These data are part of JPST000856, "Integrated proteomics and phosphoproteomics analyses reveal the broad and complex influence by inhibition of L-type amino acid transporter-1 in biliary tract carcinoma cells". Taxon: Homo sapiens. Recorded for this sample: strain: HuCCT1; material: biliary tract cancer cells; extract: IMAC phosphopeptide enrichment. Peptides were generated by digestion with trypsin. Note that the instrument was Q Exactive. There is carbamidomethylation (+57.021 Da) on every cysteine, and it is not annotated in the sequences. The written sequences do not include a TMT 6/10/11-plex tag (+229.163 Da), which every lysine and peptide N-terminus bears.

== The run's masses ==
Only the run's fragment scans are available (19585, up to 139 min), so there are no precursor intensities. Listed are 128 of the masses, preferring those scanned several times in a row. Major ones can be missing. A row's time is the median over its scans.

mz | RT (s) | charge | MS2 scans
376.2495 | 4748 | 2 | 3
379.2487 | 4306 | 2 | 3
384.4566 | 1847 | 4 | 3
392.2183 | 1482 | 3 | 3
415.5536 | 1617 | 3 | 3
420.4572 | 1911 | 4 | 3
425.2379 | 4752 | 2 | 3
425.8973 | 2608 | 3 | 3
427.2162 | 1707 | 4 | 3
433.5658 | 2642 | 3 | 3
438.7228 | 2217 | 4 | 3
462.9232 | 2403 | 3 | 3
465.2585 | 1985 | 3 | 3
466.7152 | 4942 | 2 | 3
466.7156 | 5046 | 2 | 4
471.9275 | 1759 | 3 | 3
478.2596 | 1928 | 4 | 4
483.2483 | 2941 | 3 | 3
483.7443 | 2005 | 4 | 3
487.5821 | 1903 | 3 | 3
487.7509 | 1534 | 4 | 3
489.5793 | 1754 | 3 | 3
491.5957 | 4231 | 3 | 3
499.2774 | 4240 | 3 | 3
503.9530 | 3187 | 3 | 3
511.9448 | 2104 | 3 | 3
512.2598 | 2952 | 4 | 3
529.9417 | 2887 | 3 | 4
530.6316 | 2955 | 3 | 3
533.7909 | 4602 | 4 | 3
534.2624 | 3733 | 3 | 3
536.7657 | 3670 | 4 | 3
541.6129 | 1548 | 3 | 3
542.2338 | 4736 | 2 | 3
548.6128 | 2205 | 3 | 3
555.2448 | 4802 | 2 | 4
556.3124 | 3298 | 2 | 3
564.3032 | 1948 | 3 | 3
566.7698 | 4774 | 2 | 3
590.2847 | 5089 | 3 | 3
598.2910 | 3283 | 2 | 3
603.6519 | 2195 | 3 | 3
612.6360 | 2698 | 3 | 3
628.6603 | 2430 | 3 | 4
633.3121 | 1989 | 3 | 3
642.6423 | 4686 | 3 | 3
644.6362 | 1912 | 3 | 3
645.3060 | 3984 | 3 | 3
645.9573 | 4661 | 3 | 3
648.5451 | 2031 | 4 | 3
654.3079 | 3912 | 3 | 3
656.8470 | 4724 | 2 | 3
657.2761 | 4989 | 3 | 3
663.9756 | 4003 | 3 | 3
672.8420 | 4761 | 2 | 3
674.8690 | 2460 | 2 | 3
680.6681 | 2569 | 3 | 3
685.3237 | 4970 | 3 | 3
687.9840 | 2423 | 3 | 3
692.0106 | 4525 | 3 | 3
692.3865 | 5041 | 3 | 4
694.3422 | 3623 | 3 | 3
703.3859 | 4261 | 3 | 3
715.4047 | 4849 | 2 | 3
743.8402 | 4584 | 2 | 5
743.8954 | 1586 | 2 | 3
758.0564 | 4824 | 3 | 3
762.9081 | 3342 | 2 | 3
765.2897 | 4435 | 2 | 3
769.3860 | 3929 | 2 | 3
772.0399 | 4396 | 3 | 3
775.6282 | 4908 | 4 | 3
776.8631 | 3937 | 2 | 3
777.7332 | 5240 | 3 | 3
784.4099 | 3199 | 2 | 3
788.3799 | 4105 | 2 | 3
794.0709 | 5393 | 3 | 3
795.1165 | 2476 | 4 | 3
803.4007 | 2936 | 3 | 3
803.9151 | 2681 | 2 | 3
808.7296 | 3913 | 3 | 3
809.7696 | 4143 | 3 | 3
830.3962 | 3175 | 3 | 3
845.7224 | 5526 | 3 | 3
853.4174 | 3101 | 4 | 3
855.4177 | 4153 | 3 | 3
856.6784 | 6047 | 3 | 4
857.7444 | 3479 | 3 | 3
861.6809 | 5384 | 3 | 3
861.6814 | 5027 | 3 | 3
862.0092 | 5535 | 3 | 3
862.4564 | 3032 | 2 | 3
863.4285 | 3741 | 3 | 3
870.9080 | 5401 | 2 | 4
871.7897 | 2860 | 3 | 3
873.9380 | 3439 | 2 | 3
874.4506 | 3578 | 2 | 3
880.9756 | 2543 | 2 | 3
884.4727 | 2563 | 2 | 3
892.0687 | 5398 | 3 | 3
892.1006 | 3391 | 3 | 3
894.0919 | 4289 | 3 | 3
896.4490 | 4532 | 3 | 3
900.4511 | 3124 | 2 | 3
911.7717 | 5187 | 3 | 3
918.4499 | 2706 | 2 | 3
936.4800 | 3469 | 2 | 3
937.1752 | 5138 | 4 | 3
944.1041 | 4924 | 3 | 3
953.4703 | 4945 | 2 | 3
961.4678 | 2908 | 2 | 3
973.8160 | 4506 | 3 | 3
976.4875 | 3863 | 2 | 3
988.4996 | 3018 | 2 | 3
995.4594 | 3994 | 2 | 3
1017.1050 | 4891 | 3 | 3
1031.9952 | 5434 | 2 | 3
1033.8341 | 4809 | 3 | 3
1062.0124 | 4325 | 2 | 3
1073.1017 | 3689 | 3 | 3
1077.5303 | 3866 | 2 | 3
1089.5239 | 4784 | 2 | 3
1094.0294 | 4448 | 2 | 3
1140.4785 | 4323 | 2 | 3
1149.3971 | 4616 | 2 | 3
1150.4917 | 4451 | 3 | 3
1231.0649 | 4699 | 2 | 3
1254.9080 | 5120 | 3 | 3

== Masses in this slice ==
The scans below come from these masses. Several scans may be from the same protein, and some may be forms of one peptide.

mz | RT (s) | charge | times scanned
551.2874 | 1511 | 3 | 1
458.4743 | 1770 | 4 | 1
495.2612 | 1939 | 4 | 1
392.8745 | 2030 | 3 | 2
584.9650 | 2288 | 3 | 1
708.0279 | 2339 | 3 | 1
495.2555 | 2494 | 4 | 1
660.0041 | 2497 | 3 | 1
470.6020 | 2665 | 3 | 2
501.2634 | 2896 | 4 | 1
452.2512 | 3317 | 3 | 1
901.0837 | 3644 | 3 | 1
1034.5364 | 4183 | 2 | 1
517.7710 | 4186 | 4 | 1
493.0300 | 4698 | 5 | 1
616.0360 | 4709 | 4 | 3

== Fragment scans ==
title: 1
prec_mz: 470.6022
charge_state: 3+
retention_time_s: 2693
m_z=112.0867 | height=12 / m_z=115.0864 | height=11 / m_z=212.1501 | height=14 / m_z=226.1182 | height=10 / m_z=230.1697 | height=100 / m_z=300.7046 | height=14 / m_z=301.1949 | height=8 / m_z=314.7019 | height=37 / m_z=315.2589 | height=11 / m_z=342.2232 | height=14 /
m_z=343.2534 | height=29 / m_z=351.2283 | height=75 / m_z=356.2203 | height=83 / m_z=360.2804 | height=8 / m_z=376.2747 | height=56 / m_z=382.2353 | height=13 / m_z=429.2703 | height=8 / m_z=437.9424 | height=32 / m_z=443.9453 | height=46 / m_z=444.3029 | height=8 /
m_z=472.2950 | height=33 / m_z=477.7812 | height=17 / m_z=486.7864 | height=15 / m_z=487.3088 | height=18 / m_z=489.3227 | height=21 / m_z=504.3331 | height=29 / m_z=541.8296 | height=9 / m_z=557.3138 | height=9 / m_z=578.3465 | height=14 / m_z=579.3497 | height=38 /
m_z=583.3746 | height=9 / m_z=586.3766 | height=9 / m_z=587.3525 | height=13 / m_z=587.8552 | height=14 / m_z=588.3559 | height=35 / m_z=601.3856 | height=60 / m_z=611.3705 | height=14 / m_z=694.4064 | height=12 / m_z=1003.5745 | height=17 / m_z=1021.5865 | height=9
Annotation: y1 at 376.2747, y2 at 504.3331, y3 at 601.3856, y3(2+) at 301.1949, b1 at 343.2534, b2 at 472.2950, b3(2+) at 314.7019, y2-NH3 at 487.3088, y3-H2O at 583.3746, b3-NH3 at 611.3705, b4-H3PO4(2+) at 356.2203, a1 at 315.2589, a2 at 444.3029, prec-H3PO4(3+) at 437.9424, internal PQ at 226.1182, imm. R-NH3 at 112.0867, intact tag at 230.1697
Best match: LERT(ph)PQK
Confidence in the match: 0.99

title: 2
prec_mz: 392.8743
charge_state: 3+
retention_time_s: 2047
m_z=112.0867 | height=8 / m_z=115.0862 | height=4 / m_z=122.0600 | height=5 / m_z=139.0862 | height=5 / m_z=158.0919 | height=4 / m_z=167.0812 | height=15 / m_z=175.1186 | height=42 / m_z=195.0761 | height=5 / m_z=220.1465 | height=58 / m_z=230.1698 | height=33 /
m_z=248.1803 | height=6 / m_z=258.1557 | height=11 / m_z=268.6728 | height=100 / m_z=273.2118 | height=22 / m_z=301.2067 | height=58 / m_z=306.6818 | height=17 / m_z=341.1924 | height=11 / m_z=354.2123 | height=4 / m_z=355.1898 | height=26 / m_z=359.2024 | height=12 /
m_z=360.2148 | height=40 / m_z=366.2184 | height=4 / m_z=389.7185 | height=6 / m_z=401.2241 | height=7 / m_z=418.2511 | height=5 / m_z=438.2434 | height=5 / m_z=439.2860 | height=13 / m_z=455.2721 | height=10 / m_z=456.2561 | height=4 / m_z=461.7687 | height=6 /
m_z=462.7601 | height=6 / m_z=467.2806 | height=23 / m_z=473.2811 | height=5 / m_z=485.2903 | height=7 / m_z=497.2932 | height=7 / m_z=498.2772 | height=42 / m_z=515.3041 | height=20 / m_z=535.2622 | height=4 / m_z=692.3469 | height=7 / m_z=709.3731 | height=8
Annotation: y1 at 175.1186, y3 at 418.2511, y4 at 515.3041, y4(2+) at 258.1557, y5(2+) at 306.6818, b1 at 301.2067, y1-NH3 at 158.0919, y3-NH3 at 401.2241, y4-H2O at 497.2932, y4-NH3 at 498.2772, y6-H3PO4(2+) at 341.1924, y7-H3PO4(2+) at 389.7185, b3-H3PO4 at 467.2806, a1 at 273.2118, prec-H3PO4(3+) at 360.2148, internal PPSR at 438.2434, imm. R-NH3 at 112.0867, intact tag at 230.1698
Best match: APS(ph)PPSRR
Confidence in the match: 0.99

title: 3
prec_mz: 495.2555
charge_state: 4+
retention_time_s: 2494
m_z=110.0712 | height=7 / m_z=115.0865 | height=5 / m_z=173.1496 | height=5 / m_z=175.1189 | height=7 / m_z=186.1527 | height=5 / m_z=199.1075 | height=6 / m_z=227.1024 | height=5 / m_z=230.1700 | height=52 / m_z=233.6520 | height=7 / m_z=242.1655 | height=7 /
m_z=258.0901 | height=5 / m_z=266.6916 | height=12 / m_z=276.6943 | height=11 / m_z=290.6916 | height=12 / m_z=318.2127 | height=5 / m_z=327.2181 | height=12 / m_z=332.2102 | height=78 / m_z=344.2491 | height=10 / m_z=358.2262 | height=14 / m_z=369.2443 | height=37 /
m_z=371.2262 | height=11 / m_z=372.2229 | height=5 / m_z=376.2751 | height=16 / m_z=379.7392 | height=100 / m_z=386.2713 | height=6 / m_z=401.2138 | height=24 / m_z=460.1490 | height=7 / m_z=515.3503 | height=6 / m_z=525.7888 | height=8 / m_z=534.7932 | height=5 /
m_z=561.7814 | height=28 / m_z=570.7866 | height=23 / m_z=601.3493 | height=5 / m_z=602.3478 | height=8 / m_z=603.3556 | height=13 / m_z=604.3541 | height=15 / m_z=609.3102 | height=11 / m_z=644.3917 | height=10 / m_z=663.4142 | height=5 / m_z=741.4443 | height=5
Annotation: y1 at 376.2751, y2(2+) at 266.6916, y4(2+) at 379.7392, y8(2+) at 609.3102, b1 at 386.2713, b2(2+) at 242.1655, b3(2+) at 290.6916, y2-NH3 at 515.3503, y3-NH3 at 644.3917, y4-NH3 at 741.4443, y4-NH3(2+) at 371.2262, b2-NH3(2+) at 233.6520, b4-H3PO4 at 663.4142, b4-H3PO4(2+) at 332.2102, b8-H3PO4(2+) at 561.7814, internal PE-CO at 199.1075, internal PE at 227.1024, internal PC at 258.0901, internal PCSD at 460.1490, intact tag at 230.1700
Best match: RPPT(ph)PCSDPERK
Confidence in the match: 0.99

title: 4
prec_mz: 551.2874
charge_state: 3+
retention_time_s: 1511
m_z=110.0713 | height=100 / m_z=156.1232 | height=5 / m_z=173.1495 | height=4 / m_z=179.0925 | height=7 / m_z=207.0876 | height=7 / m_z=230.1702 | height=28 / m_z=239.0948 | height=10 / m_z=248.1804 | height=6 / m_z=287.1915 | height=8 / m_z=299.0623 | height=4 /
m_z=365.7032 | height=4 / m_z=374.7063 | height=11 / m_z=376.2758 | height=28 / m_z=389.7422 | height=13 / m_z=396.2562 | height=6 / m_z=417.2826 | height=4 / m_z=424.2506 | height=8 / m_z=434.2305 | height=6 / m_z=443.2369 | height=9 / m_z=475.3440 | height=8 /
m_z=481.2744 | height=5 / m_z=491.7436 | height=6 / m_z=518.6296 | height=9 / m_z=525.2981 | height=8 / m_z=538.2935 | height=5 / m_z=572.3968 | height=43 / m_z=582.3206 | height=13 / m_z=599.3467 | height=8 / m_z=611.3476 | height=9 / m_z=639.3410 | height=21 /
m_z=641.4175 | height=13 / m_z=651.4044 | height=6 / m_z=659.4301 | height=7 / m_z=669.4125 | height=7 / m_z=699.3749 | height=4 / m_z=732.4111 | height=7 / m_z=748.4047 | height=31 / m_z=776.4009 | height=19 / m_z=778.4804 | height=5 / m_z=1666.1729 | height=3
Annotation: y1 at 376.2758, y2 at 475.3440, y3 at 572.3968, b1 at 287.1915, b2 at 424.2506, b3 at 525.2981, b4 at 582.3206, b5 at 639.3410, b6 at 776.4009, y4-H3PO4 at 641.4175, y5-H3PO4 at 778.4804, y5-H3PO4(2+) at 389.7422, b8-H3PO4(2+) at 491.7436, a2 at 396.2562, a5 at 611.3476, a6 at 748.4047, prec-H3PO4(3+) at 518.6296, imm. H at 110.0713, intact tag at 230.1702
Best match: GHTGGHHS(ph)PVK
Confidence in the match: 0.99

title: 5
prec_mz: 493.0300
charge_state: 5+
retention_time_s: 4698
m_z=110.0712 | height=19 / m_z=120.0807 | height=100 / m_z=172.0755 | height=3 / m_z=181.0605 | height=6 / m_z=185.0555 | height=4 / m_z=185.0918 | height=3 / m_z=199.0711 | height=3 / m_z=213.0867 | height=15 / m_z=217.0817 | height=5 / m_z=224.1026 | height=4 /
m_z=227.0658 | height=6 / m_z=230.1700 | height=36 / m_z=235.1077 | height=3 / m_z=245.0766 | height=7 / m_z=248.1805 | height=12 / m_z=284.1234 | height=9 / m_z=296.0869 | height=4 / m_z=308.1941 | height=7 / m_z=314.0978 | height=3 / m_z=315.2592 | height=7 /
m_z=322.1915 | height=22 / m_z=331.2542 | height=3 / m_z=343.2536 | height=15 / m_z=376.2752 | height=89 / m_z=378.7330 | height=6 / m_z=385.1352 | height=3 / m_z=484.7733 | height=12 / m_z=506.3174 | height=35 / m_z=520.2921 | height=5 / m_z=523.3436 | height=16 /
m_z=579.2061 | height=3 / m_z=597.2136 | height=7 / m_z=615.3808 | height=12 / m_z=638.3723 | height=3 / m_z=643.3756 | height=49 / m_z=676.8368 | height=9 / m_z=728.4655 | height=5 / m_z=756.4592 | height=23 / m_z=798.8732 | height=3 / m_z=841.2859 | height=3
Annotation: y1 at 376.2752, y2 at 523.3436, y3 at 638.3723, b1 at 343.2536, b2 at 506.3174, b3 at 643.3756, b3(2+) at 322.1915, b4 at 756.4592, b4(2+) at 378.7330, b6(2+) at 484.7733, b7(2+) at 520.2921, b10-H3PO4(2+) at 676.8368, b12-H3PO4(2+) at 798.8732, a1 at 315.2592, a3 at 615.3808, a4 at 728.4655, internal PD-CO at 185.0918, internal PD at 213.0867, internal DE-CO at 217.0817, internal DE-H2O at 227.0658, internal DE at 245.0766, internal PDA at 284.1234, imm. H at 110.0712, imm. F at 120.0807, intact tag at 230.1700
Best match: IYHLPDAES(ph)DEDEDFK
Confidence in the match: 0.99

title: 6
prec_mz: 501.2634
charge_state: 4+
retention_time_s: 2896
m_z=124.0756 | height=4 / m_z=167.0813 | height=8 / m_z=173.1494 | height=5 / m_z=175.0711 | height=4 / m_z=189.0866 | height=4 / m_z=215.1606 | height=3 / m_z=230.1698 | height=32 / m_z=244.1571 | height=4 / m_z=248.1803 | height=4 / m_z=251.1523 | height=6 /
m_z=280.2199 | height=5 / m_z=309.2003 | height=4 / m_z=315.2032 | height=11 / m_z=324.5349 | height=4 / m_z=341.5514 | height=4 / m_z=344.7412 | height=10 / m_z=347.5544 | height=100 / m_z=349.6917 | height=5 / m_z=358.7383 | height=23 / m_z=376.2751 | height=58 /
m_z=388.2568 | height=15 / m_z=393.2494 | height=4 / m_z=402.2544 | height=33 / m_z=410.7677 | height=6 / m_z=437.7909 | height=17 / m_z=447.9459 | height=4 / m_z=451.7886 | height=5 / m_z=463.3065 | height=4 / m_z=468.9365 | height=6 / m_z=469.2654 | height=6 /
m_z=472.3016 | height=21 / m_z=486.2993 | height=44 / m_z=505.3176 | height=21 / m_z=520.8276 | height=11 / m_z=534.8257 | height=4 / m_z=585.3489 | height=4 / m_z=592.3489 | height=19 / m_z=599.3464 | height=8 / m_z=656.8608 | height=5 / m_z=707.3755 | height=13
Annotation: y1 at 376.2751, y2 at 505.3176, y3 at 592.3489, y4 at 707.3755, b2(2+) at 358.7383, b3(2+) at 402.2544, b4(2+) at 451.7886, y2-H2O(2+) at 244.1571, b3-H2O(2+) at 393.2494, b5-H3PO4(2+) at 486.2993, b6-H3PO4(2+) at 534.8257, b7-H3PO4(2+) at 599.3464, b8-H3PO4(2+) at 656.8608, intact tag at 230.1698
Best match: KESVS(ph)PEDSEK
Confidence in the match: 0.98

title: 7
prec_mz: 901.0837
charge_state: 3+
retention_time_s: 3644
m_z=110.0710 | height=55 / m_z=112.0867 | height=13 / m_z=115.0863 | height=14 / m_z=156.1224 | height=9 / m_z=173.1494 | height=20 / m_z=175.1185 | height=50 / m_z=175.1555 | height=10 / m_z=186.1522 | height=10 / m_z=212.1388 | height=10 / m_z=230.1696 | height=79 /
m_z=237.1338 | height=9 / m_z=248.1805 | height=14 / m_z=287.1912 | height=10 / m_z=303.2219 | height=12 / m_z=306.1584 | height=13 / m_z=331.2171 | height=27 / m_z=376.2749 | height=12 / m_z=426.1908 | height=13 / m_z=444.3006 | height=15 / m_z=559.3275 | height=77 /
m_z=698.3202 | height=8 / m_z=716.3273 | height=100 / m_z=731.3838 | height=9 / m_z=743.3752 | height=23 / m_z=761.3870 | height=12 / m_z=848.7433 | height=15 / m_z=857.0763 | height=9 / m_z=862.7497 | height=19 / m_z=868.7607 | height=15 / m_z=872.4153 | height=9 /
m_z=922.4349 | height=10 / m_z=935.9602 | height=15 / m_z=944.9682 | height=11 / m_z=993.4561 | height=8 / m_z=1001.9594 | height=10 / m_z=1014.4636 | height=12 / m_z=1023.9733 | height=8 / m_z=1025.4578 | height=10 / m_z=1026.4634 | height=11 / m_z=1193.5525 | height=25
Annotation: y1 at 175.1185, y2 at 306.1584, y5 at 716.3273, y8 at 1025.4578, y10 at 1193.5525, b1 at 331.2171, b2 at 444.3006, b3 at 559.3275, b15(2+) at 993.4561, y3-NH3 at 426.1908, y5-H2O at 698.3202, y15-NH3(2+) at 922.4349, b5-H3PO4 at 743.3752, b6-H3PO4 at 872.4153, a1 at 303.2219, imm. H at 110.0710, imm. R-NH3 at 112.0867, intact tag at 230.1696, y8 isotope at 1026.4634
Best match: TLDS(ph)DEERPRPAPPDWSHMR
Confidence in the match: 0.99

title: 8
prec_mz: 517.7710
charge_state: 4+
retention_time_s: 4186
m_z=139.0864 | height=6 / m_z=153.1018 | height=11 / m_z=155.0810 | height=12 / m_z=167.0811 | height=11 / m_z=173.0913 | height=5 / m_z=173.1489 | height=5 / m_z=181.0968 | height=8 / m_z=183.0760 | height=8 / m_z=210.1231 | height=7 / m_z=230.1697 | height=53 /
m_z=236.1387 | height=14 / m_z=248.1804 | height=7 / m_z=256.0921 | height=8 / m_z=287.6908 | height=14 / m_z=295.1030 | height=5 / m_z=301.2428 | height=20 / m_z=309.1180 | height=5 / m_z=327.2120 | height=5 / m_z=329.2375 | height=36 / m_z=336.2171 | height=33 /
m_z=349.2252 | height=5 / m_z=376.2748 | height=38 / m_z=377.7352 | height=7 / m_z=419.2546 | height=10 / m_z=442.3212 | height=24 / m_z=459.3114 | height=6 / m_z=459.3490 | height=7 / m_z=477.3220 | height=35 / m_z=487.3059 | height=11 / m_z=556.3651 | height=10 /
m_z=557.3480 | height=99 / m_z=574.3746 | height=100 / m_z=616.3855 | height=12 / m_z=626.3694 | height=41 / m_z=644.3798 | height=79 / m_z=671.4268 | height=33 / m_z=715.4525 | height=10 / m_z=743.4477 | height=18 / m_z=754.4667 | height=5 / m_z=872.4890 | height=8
Annotation: y1 at 376.2748, y2 at 477.3220, y3 at 574.3746, y3(2+) at 287.6908, y4 at 671.4268, y4(2+) at 336.2171, b1 at 329.2375, b2 at 442.3212, b3 at 557.3480, b4 at 644.3798, b5 at 743.4477, b6 at 872.4890, y2-H2O at 459.3114, y3-H2O at 556.3651, y4-H2O(2+) at 327.2120, y5-H3PO4 at 754.4667, y5-H3PO4(2+) at 377.7352, b4-H2O at 626.3694, a1 at 301.2428, a4 at 616.3855, a5 at 715.4525, intact tag at 230.1697
Best match: VLDSVEAGDTT(ph)PPTK
Confidence in the match: 0.98

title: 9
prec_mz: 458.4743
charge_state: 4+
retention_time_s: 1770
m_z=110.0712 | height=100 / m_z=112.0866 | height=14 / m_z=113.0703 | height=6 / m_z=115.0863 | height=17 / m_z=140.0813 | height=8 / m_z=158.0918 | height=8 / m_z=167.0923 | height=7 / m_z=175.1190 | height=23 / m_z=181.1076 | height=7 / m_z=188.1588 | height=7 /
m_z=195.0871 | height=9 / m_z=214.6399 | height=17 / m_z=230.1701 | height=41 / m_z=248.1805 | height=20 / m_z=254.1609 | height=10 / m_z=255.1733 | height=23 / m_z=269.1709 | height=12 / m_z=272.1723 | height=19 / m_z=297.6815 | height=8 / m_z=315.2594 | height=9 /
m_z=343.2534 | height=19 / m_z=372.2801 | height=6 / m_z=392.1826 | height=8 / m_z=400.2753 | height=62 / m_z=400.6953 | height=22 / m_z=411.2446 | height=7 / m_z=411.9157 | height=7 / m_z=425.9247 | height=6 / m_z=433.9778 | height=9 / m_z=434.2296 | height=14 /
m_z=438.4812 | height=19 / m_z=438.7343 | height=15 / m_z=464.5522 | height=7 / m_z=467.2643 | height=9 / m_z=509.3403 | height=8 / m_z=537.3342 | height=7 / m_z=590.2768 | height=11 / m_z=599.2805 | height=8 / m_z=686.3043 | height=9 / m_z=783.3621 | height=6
Annotation: y1 at 175.1190, y2 at 272.1723, y3(2+) at 214.6399, y6(2+) at 400.6953, b1 at 343.2534, b2 at 400.2753, b3 at 537.3342, b3(2+) at 269.1709, b4(2+) at 297.6815, y1-NH3 at 158.0918, y2-H2O at 254.1609, y3-NH3 at 411.2446, y5-NH3 at 686.3043, y6-NH3 at 783.3621, y6-NH3(2+) at 392.1826, b7-H3PO4(2+) at 467.2643, a1 at 315.2594, a2 at 372.2801, a3 at 509.3403, prec-H3PO4(4+) at 433.9778, internal GH-CO at 167.0923, internal GH at 195.0871, imm. H at 110.0712, imm. R-NH3 at 112.0866, intact tag at 230.1701, prec-H3PO4(4+) isotope at 434.2296
Best match: LGHGNRS(ph)PCDRPR
Confidence in the match: 0.99

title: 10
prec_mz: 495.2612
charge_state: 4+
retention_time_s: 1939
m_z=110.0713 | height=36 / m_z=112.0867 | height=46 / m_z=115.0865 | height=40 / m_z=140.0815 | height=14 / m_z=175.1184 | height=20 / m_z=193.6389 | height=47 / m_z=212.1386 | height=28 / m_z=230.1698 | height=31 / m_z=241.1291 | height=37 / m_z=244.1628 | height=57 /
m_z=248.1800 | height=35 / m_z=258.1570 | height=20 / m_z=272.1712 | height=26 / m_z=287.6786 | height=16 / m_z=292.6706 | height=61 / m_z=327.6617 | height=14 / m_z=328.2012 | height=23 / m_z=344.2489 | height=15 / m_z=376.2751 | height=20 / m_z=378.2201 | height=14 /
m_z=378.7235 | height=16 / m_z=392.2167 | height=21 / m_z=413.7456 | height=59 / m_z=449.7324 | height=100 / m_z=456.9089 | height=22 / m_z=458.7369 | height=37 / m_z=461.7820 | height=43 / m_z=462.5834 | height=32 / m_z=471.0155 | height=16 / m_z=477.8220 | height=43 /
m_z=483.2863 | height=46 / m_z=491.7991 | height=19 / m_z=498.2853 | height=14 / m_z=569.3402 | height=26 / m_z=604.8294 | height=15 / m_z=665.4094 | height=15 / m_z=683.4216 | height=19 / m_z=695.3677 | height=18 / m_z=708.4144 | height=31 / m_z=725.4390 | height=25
Annotation: y1 at 175.1184, y2 at 272.1712, y6 at 725.4390, y8(2+) at 491.7991, y8(3+) at 328.2012, b1(2+) at 193.6389, b2(2+) at 258.1570, y6-NH3 at 708.4144, y8-NH3(2+) at 483.2863, y11-NH3(2+) at 604.8294, b2-NH3 at 498.2853, b3-H3PO4(2+) at 292.6706, b6-H3PO4(2+) at 392.2167, b7-H3PO4(2+) at 449.7324, imm. R-NH3 at 112.0867, intact tag at 230.1698
Best match: RES(ph)AGADTRPTVRPR
Confidence in the match: 0.98

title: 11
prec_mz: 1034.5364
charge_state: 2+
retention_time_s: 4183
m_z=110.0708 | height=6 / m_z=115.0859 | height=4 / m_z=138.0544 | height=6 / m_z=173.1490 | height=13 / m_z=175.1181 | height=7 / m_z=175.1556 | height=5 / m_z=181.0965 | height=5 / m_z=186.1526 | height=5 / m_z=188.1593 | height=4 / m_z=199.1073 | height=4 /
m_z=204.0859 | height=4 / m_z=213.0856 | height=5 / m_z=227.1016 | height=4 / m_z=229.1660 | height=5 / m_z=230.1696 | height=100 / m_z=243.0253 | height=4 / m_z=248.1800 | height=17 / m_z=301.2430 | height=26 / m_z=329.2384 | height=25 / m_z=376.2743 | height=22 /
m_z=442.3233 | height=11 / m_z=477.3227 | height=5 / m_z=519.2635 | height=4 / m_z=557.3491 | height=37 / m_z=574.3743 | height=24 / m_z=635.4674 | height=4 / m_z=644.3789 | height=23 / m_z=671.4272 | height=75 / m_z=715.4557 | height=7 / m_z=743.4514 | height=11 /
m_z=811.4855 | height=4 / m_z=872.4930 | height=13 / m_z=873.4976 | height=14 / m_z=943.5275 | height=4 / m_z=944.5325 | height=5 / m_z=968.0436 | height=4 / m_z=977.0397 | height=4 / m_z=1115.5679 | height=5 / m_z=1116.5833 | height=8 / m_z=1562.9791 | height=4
Same neutral mass as scan 8, at another charge and at about the same time. The peaks in common include scan 8's b3, b4, b5, b6, y1, y2, y3 and y4.
Annotation: y1 at 376.2743, y2 at 477.3227, y3 at 574.3743, y4 at 671.4272, b1 at 329.2384, b2 at 442.3233, b3 at 557.3491, b4 at 644.3789, b5 at 743.4514, b6 at 872.4930, b7 at 943.5275, b9 at 1115.5679, a1 at 301.2430, a5 at 715.4557, internal PT-H2O at 181.0965, internal PT at 199.1073, intact tag at 230.1696, b6 isotope at 873.4976
Best match: VLDSVEAGDTT(ph)PPTK
Confidence in the match: 0.75
Other possibilities: VLDSVEAGDT(ph)TPPTK 0.20
The peaks do not settle the modification site.

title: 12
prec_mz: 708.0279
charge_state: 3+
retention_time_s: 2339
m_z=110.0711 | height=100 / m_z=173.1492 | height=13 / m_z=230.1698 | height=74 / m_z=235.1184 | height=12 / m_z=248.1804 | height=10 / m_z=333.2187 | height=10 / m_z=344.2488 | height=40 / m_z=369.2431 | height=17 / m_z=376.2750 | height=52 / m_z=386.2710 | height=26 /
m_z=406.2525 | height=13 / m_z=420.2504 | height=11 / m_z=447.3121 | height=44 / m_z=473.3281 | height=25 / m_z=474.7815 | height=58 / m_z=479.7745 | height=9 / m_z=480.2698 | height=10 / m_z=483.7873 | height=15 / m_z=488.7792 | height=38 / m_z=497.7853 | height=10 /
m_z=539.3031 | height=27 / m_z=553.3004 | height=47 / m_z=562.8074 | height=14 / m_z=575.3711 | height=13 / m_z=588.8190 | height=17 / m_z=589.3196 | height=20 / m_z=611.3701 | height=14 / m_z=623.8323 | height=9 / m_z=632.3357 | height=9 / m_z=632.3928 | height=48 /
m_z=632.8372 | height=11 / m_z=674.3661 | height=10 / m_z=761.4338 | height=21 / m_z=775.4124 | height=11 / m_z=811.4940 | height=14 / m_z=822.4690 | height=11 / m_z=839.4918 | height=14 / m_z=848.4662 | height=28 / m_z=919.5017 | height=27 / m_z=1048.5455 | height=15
Annotation: y1 at 376.2750, y2 at 447.3121, y3 at 575.3711, y4 at 632.3928, y5 at 761.4338, y6 at 848.4662, y7 at 919.5017, y8 at 1048.5455, b1 at 386.2710, b4-H3PO4(2+) at 333.2187, b6-H3PO4 at 839.4918, b6-H3PO4(2+) at 420.2504, b7-H3PO4(2+) at 488.7792, b8-H3PO4(2+) at 553.3004, b9-H3PO4(2+) at 588.8190, b10-H3PO4(2+) at 632.3357, imm. H at 110.0711, intact tag at 230.1698, b9-H3PO4(2+) isotope at 589.3196, b10-H3PO4(2+) isotope at 632.8372
Best match: RPLS(ph)SSHEASEGQAK
Confidence in the match: 0.80
Other possibilities: RPLSSS(ph)HEASEGQAK 0.10; RPLSS(ph)SHEASEGQAK 0.05
The peaks do not settle the modification site.

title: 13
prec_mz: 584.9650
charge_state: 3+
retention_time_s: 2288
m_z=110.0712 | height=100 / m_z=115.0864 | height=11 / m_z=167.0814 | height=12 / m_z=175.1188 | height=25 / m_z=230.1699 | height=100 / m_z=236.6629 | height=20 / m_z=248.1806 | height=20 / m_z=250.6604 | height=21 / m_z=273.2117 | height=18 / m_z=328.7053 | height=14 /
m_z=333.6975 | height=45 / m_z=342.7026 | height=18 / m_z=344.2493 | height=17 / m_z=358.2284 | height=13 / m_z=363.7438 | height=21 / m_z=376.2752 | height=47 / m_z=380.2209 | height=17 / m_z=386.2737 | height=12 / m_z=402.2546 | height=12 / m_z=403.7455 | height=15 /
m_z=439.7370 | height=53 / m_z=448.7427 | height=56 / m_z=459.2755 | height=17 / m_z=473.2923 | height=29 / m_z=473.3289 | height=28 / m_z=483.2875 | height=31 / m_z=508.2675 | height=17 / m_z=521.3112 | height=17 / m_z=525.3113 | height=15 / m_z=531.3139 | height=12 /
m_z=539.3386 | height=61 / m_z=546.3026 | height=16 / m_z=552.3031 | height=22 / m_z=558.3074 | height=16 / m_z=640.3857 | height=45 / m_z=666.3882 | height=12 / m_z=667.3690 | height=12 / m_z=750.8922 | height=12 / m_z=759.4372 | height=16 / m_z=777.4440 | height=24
Annotation: y1 at 376.2752, y2 at 539.3386, y3 at 640.3857, y4 at 777.4440, b1 at 386.2737, b2(2+) at 250.6604, y4-H2O at 759.4372, y4-H2O(2+) at 380.2209, b2-NH3 at 483.2875, b4-H3PO4 at 666.3882, b4-H3PO4(2+) at 333.6975, b6-H3PO4(2+) at 439.7370, b7-H3PO4(2+) at 508.2675, prec-H3PO4(3+) at 552.3031, imm. H at 110.0712, intact tag at 230.1699
Best match: RNPS(ph)PDHTYK
Confidence in the match: 0.99

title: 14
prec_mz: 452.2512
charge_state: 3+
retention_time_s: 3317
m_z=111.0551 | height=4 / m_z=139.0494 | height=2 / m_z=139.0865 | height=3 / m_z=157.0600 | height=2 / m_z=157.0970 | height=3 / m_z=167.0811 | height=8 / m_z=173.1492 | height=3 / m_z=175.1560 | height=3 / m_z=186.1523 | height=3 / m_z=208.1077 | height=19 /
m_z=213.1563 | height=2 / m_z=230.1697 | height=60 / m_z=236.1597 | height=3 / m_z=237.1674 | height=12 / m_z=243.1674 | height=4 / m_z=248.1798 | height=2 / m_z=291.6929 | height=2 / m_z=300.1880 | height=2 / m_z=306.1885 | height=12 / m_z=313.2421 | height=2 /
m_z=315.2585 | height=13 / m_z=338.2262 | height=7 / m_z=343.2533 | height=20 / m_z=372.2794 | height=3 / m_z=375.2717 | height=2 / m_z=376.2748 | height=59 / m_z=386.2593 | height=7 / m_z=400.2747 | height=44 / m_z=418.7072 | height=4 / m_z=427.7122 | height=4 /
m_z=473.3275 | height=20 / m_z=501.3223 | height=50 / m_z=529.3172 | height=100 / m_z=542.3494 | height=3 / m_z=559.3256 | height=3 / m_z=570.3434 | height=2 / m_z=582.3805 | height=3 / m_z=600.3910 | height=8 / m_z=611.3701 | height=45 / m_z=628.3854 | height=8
Annotation: y1 at 376.2748, y2 at 473.3275, y2(2+) at 237.1674, b1 at 343.2533, b2 at 400.2747, b3 at 529.3172, b4 at 628.3854, y3-H3PO4 at 542.3494, a1 at 315.2585, a2 at 372.2794, a3 at 501.3223, a4 at 600.3910, intact tag at 230.1697
Best match: IGEVSS(ph)PK
Confidence in the match: 0.65
Other possibilities: IGEVS(ph)SPK 0.35
The peaks do not settle the modification site.

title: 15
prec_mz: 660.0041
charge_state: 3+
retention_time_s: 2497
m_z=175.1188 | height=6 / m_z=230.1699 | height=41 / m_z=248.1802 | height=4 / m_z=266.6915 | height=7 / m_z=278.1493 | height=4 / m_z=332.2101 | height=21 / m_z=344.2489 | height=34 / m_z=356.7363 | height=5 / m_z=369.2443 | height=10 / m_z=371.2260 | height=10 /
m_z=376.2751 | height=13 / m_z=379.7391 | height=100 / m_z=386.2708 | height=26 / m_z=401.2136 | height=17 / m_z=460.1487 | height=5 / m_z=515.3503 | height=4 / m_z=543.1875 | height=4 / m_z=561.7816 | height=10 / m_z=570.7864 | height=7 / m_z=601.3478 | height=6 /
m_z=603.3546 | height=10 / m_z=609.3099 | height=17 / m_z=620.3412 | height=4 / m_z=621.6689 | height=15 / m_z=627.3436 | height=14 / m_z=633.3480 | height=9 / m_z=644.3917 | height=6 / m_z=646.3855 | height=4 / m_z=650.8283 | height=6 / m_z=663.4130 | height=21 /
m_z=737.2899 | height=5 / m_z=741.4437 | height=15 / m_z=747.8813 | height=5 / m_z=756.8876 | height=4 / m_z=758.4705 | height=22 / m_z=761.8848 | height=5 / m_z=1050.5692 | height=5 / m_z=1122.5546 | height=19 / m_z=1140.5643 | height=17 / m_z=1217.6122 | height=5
The same neutral mass as scan 3, at another charge and at about the same time. Recurring here: scan 3's b1, y1, y2(2+), y4(2+) and y8(2+).
Annotation: y1 at 376.2751, y2(2+) at 266.6915, y4 at 758.4705, y4(2+) at 379.7391, y8 at 1217.6122, y8(2+) at 609.3099, b1 at 386.2708, y2-NH3 at 515.3503, y3-NH3 at 644.3917, y4-NH3 at 741.4437, y4-NH3(2+) at 371.2260, y9-H3PO4(2+) at 650.8283, y11-H3PO4(2+) at 747.8813, b4-H3PO4 at 663.4130, b4-H3PO4(2+) at 332.2101, b8-H3PO4 at 1122.5546, b8-H3PO4(2+) at 561.7816, prec-H3PO4(3+) at 627.3436, internal PCSD at 460.1487, intact tag at 230.1699
Best match: RPPT(ph)PCSDPERK
Confidence in the match: 0.99

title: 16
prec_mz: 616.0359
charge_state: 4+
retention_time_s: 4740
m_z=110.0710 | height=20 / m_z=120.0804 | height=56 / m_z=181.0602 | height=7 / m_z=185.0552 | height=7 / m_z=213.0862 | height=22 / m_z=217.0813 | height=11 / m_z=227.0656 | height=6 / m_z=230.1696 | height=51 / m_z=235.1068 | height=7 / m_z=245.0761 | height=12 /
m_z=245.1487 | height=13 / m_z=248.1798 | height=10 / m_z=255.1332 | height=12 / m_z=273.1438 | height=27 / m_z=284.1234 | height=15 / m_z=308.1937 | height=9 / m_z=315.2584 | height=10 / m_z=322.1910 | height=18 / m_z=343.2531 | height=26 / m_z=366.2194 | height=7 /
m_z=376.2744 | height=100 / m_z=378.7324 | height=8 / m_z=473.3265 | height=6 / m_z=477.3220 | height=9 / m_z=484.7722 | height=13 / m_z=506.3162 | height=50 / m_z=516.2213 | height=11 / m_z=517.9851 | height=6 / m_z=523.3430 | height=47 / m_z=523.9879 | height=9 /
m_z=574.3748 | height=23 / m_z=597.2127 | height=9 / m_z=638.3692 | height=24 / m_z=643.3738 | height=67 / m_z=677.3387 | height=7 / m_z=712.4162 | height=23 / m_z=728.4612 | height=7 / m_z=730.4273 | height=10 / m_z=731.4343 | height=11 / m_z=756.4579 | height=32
The same neutral mass as scan 5, at another charge. The peaks in common include scan 5's b3, b3(2+), b4, b4(2+), b6(2+), y1, y2 and y3.
Annotation: y1 at 376.2744, y2 at 523.3430, y3 at 638.3692, b1 at 343.2531, b2 at 506.3162, b3 at 643.3738, b3(2+) at 322.1910, b4 at 756.4579, b4(2+) at 378.7324, b6(2+) at 484.7722, a1 at 315.2584, a4 at 728.4612, internal PD at 213.0862, internal DE-CO at 217.0813, internal DE-H2O at 227.0656, internal DE at 245.0761, internal PDA at 284.1234, imm. H at 110.0710, imm. F at 120.0804, intact tag at 230.1696
Best match: IYHLPDAES(ph)DEDEDFK
Confidence in the match: 0.99

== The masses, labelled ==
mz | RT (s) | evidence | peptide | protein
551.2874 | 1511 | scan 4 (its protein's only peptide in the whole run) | GHTGGHHS(ph)PVK | SCLY (rests on one peptide)
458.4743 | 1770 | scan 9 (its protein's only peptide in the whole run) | LGHGNRS(ph)PCDRPR | HERC2 (rests on one peptide)
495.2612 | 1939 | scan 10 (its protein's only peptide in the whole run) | RES(ph)AGADTRPTVRPR | NDUFS3 (rests on one peptide)
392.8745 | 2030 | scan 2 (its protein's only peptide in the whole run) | APS(ph)PPSRR | GPRIN1 (rests on one peptide)
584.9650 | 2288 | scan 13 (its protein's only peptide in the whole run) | RNPS(ph)PDHTYK | ZRSR2P1 (rests on one peptide)
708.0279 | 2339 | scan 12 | RPLS(ph)SSHEASEGQAK (site uncertain) | PHACTR4
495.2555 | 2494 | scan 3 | RPPT(ph)PCSDPERK | HIRIP3
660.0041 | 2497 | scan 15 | RPPT(ph)PCSDPERK | HIRIP3
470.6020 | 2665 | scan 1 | LERT(ph)PQK | RFC1
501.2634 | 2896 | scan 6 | KESVS(ph)PEDSEK | RFC1
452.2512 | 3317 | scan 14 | IGEVSS(ph)PK (site uncertain) | RFC1
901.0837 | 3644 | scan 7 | TLDS(ph)DEERPRPAPPDWSHMR | HIRIP3
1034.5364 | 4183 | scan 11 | VLDSVEAGDTT(ph)PPTK (site uncertain) | PHACTR4
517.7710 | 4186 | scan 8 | VLDSVEAGDTT(ph)PPTK | PHACTR4
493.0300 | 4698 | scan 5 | IYHLPDAES(ph)DEDEDFK | SEPTIN2
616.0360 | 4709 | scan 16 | IYHLPDAES(ph)DEDEDFK | SEPTIN2

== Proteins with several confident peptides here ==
- Scans 1, 6 and 14: 3 peptides of Replication factor C subunit 1 (RFC1, P35251). These scans cover residues 307-314, 364-374 and 503-509 of its 1148 residues.
- Scans 3, 7 and 15: 2 peptides of HIRA-interacting protein 3 (HIRIP3, Q9BW71). These scans cover residues 81-92 and 527-546 of its 556 residues.
- Scans 8, 11 and 12: 2 peptides of Phosphatase and actin regulator 4 (PHACTR4, Q8IZ21). These scans cover residues 18-32 and 173-187 of its 702 residues.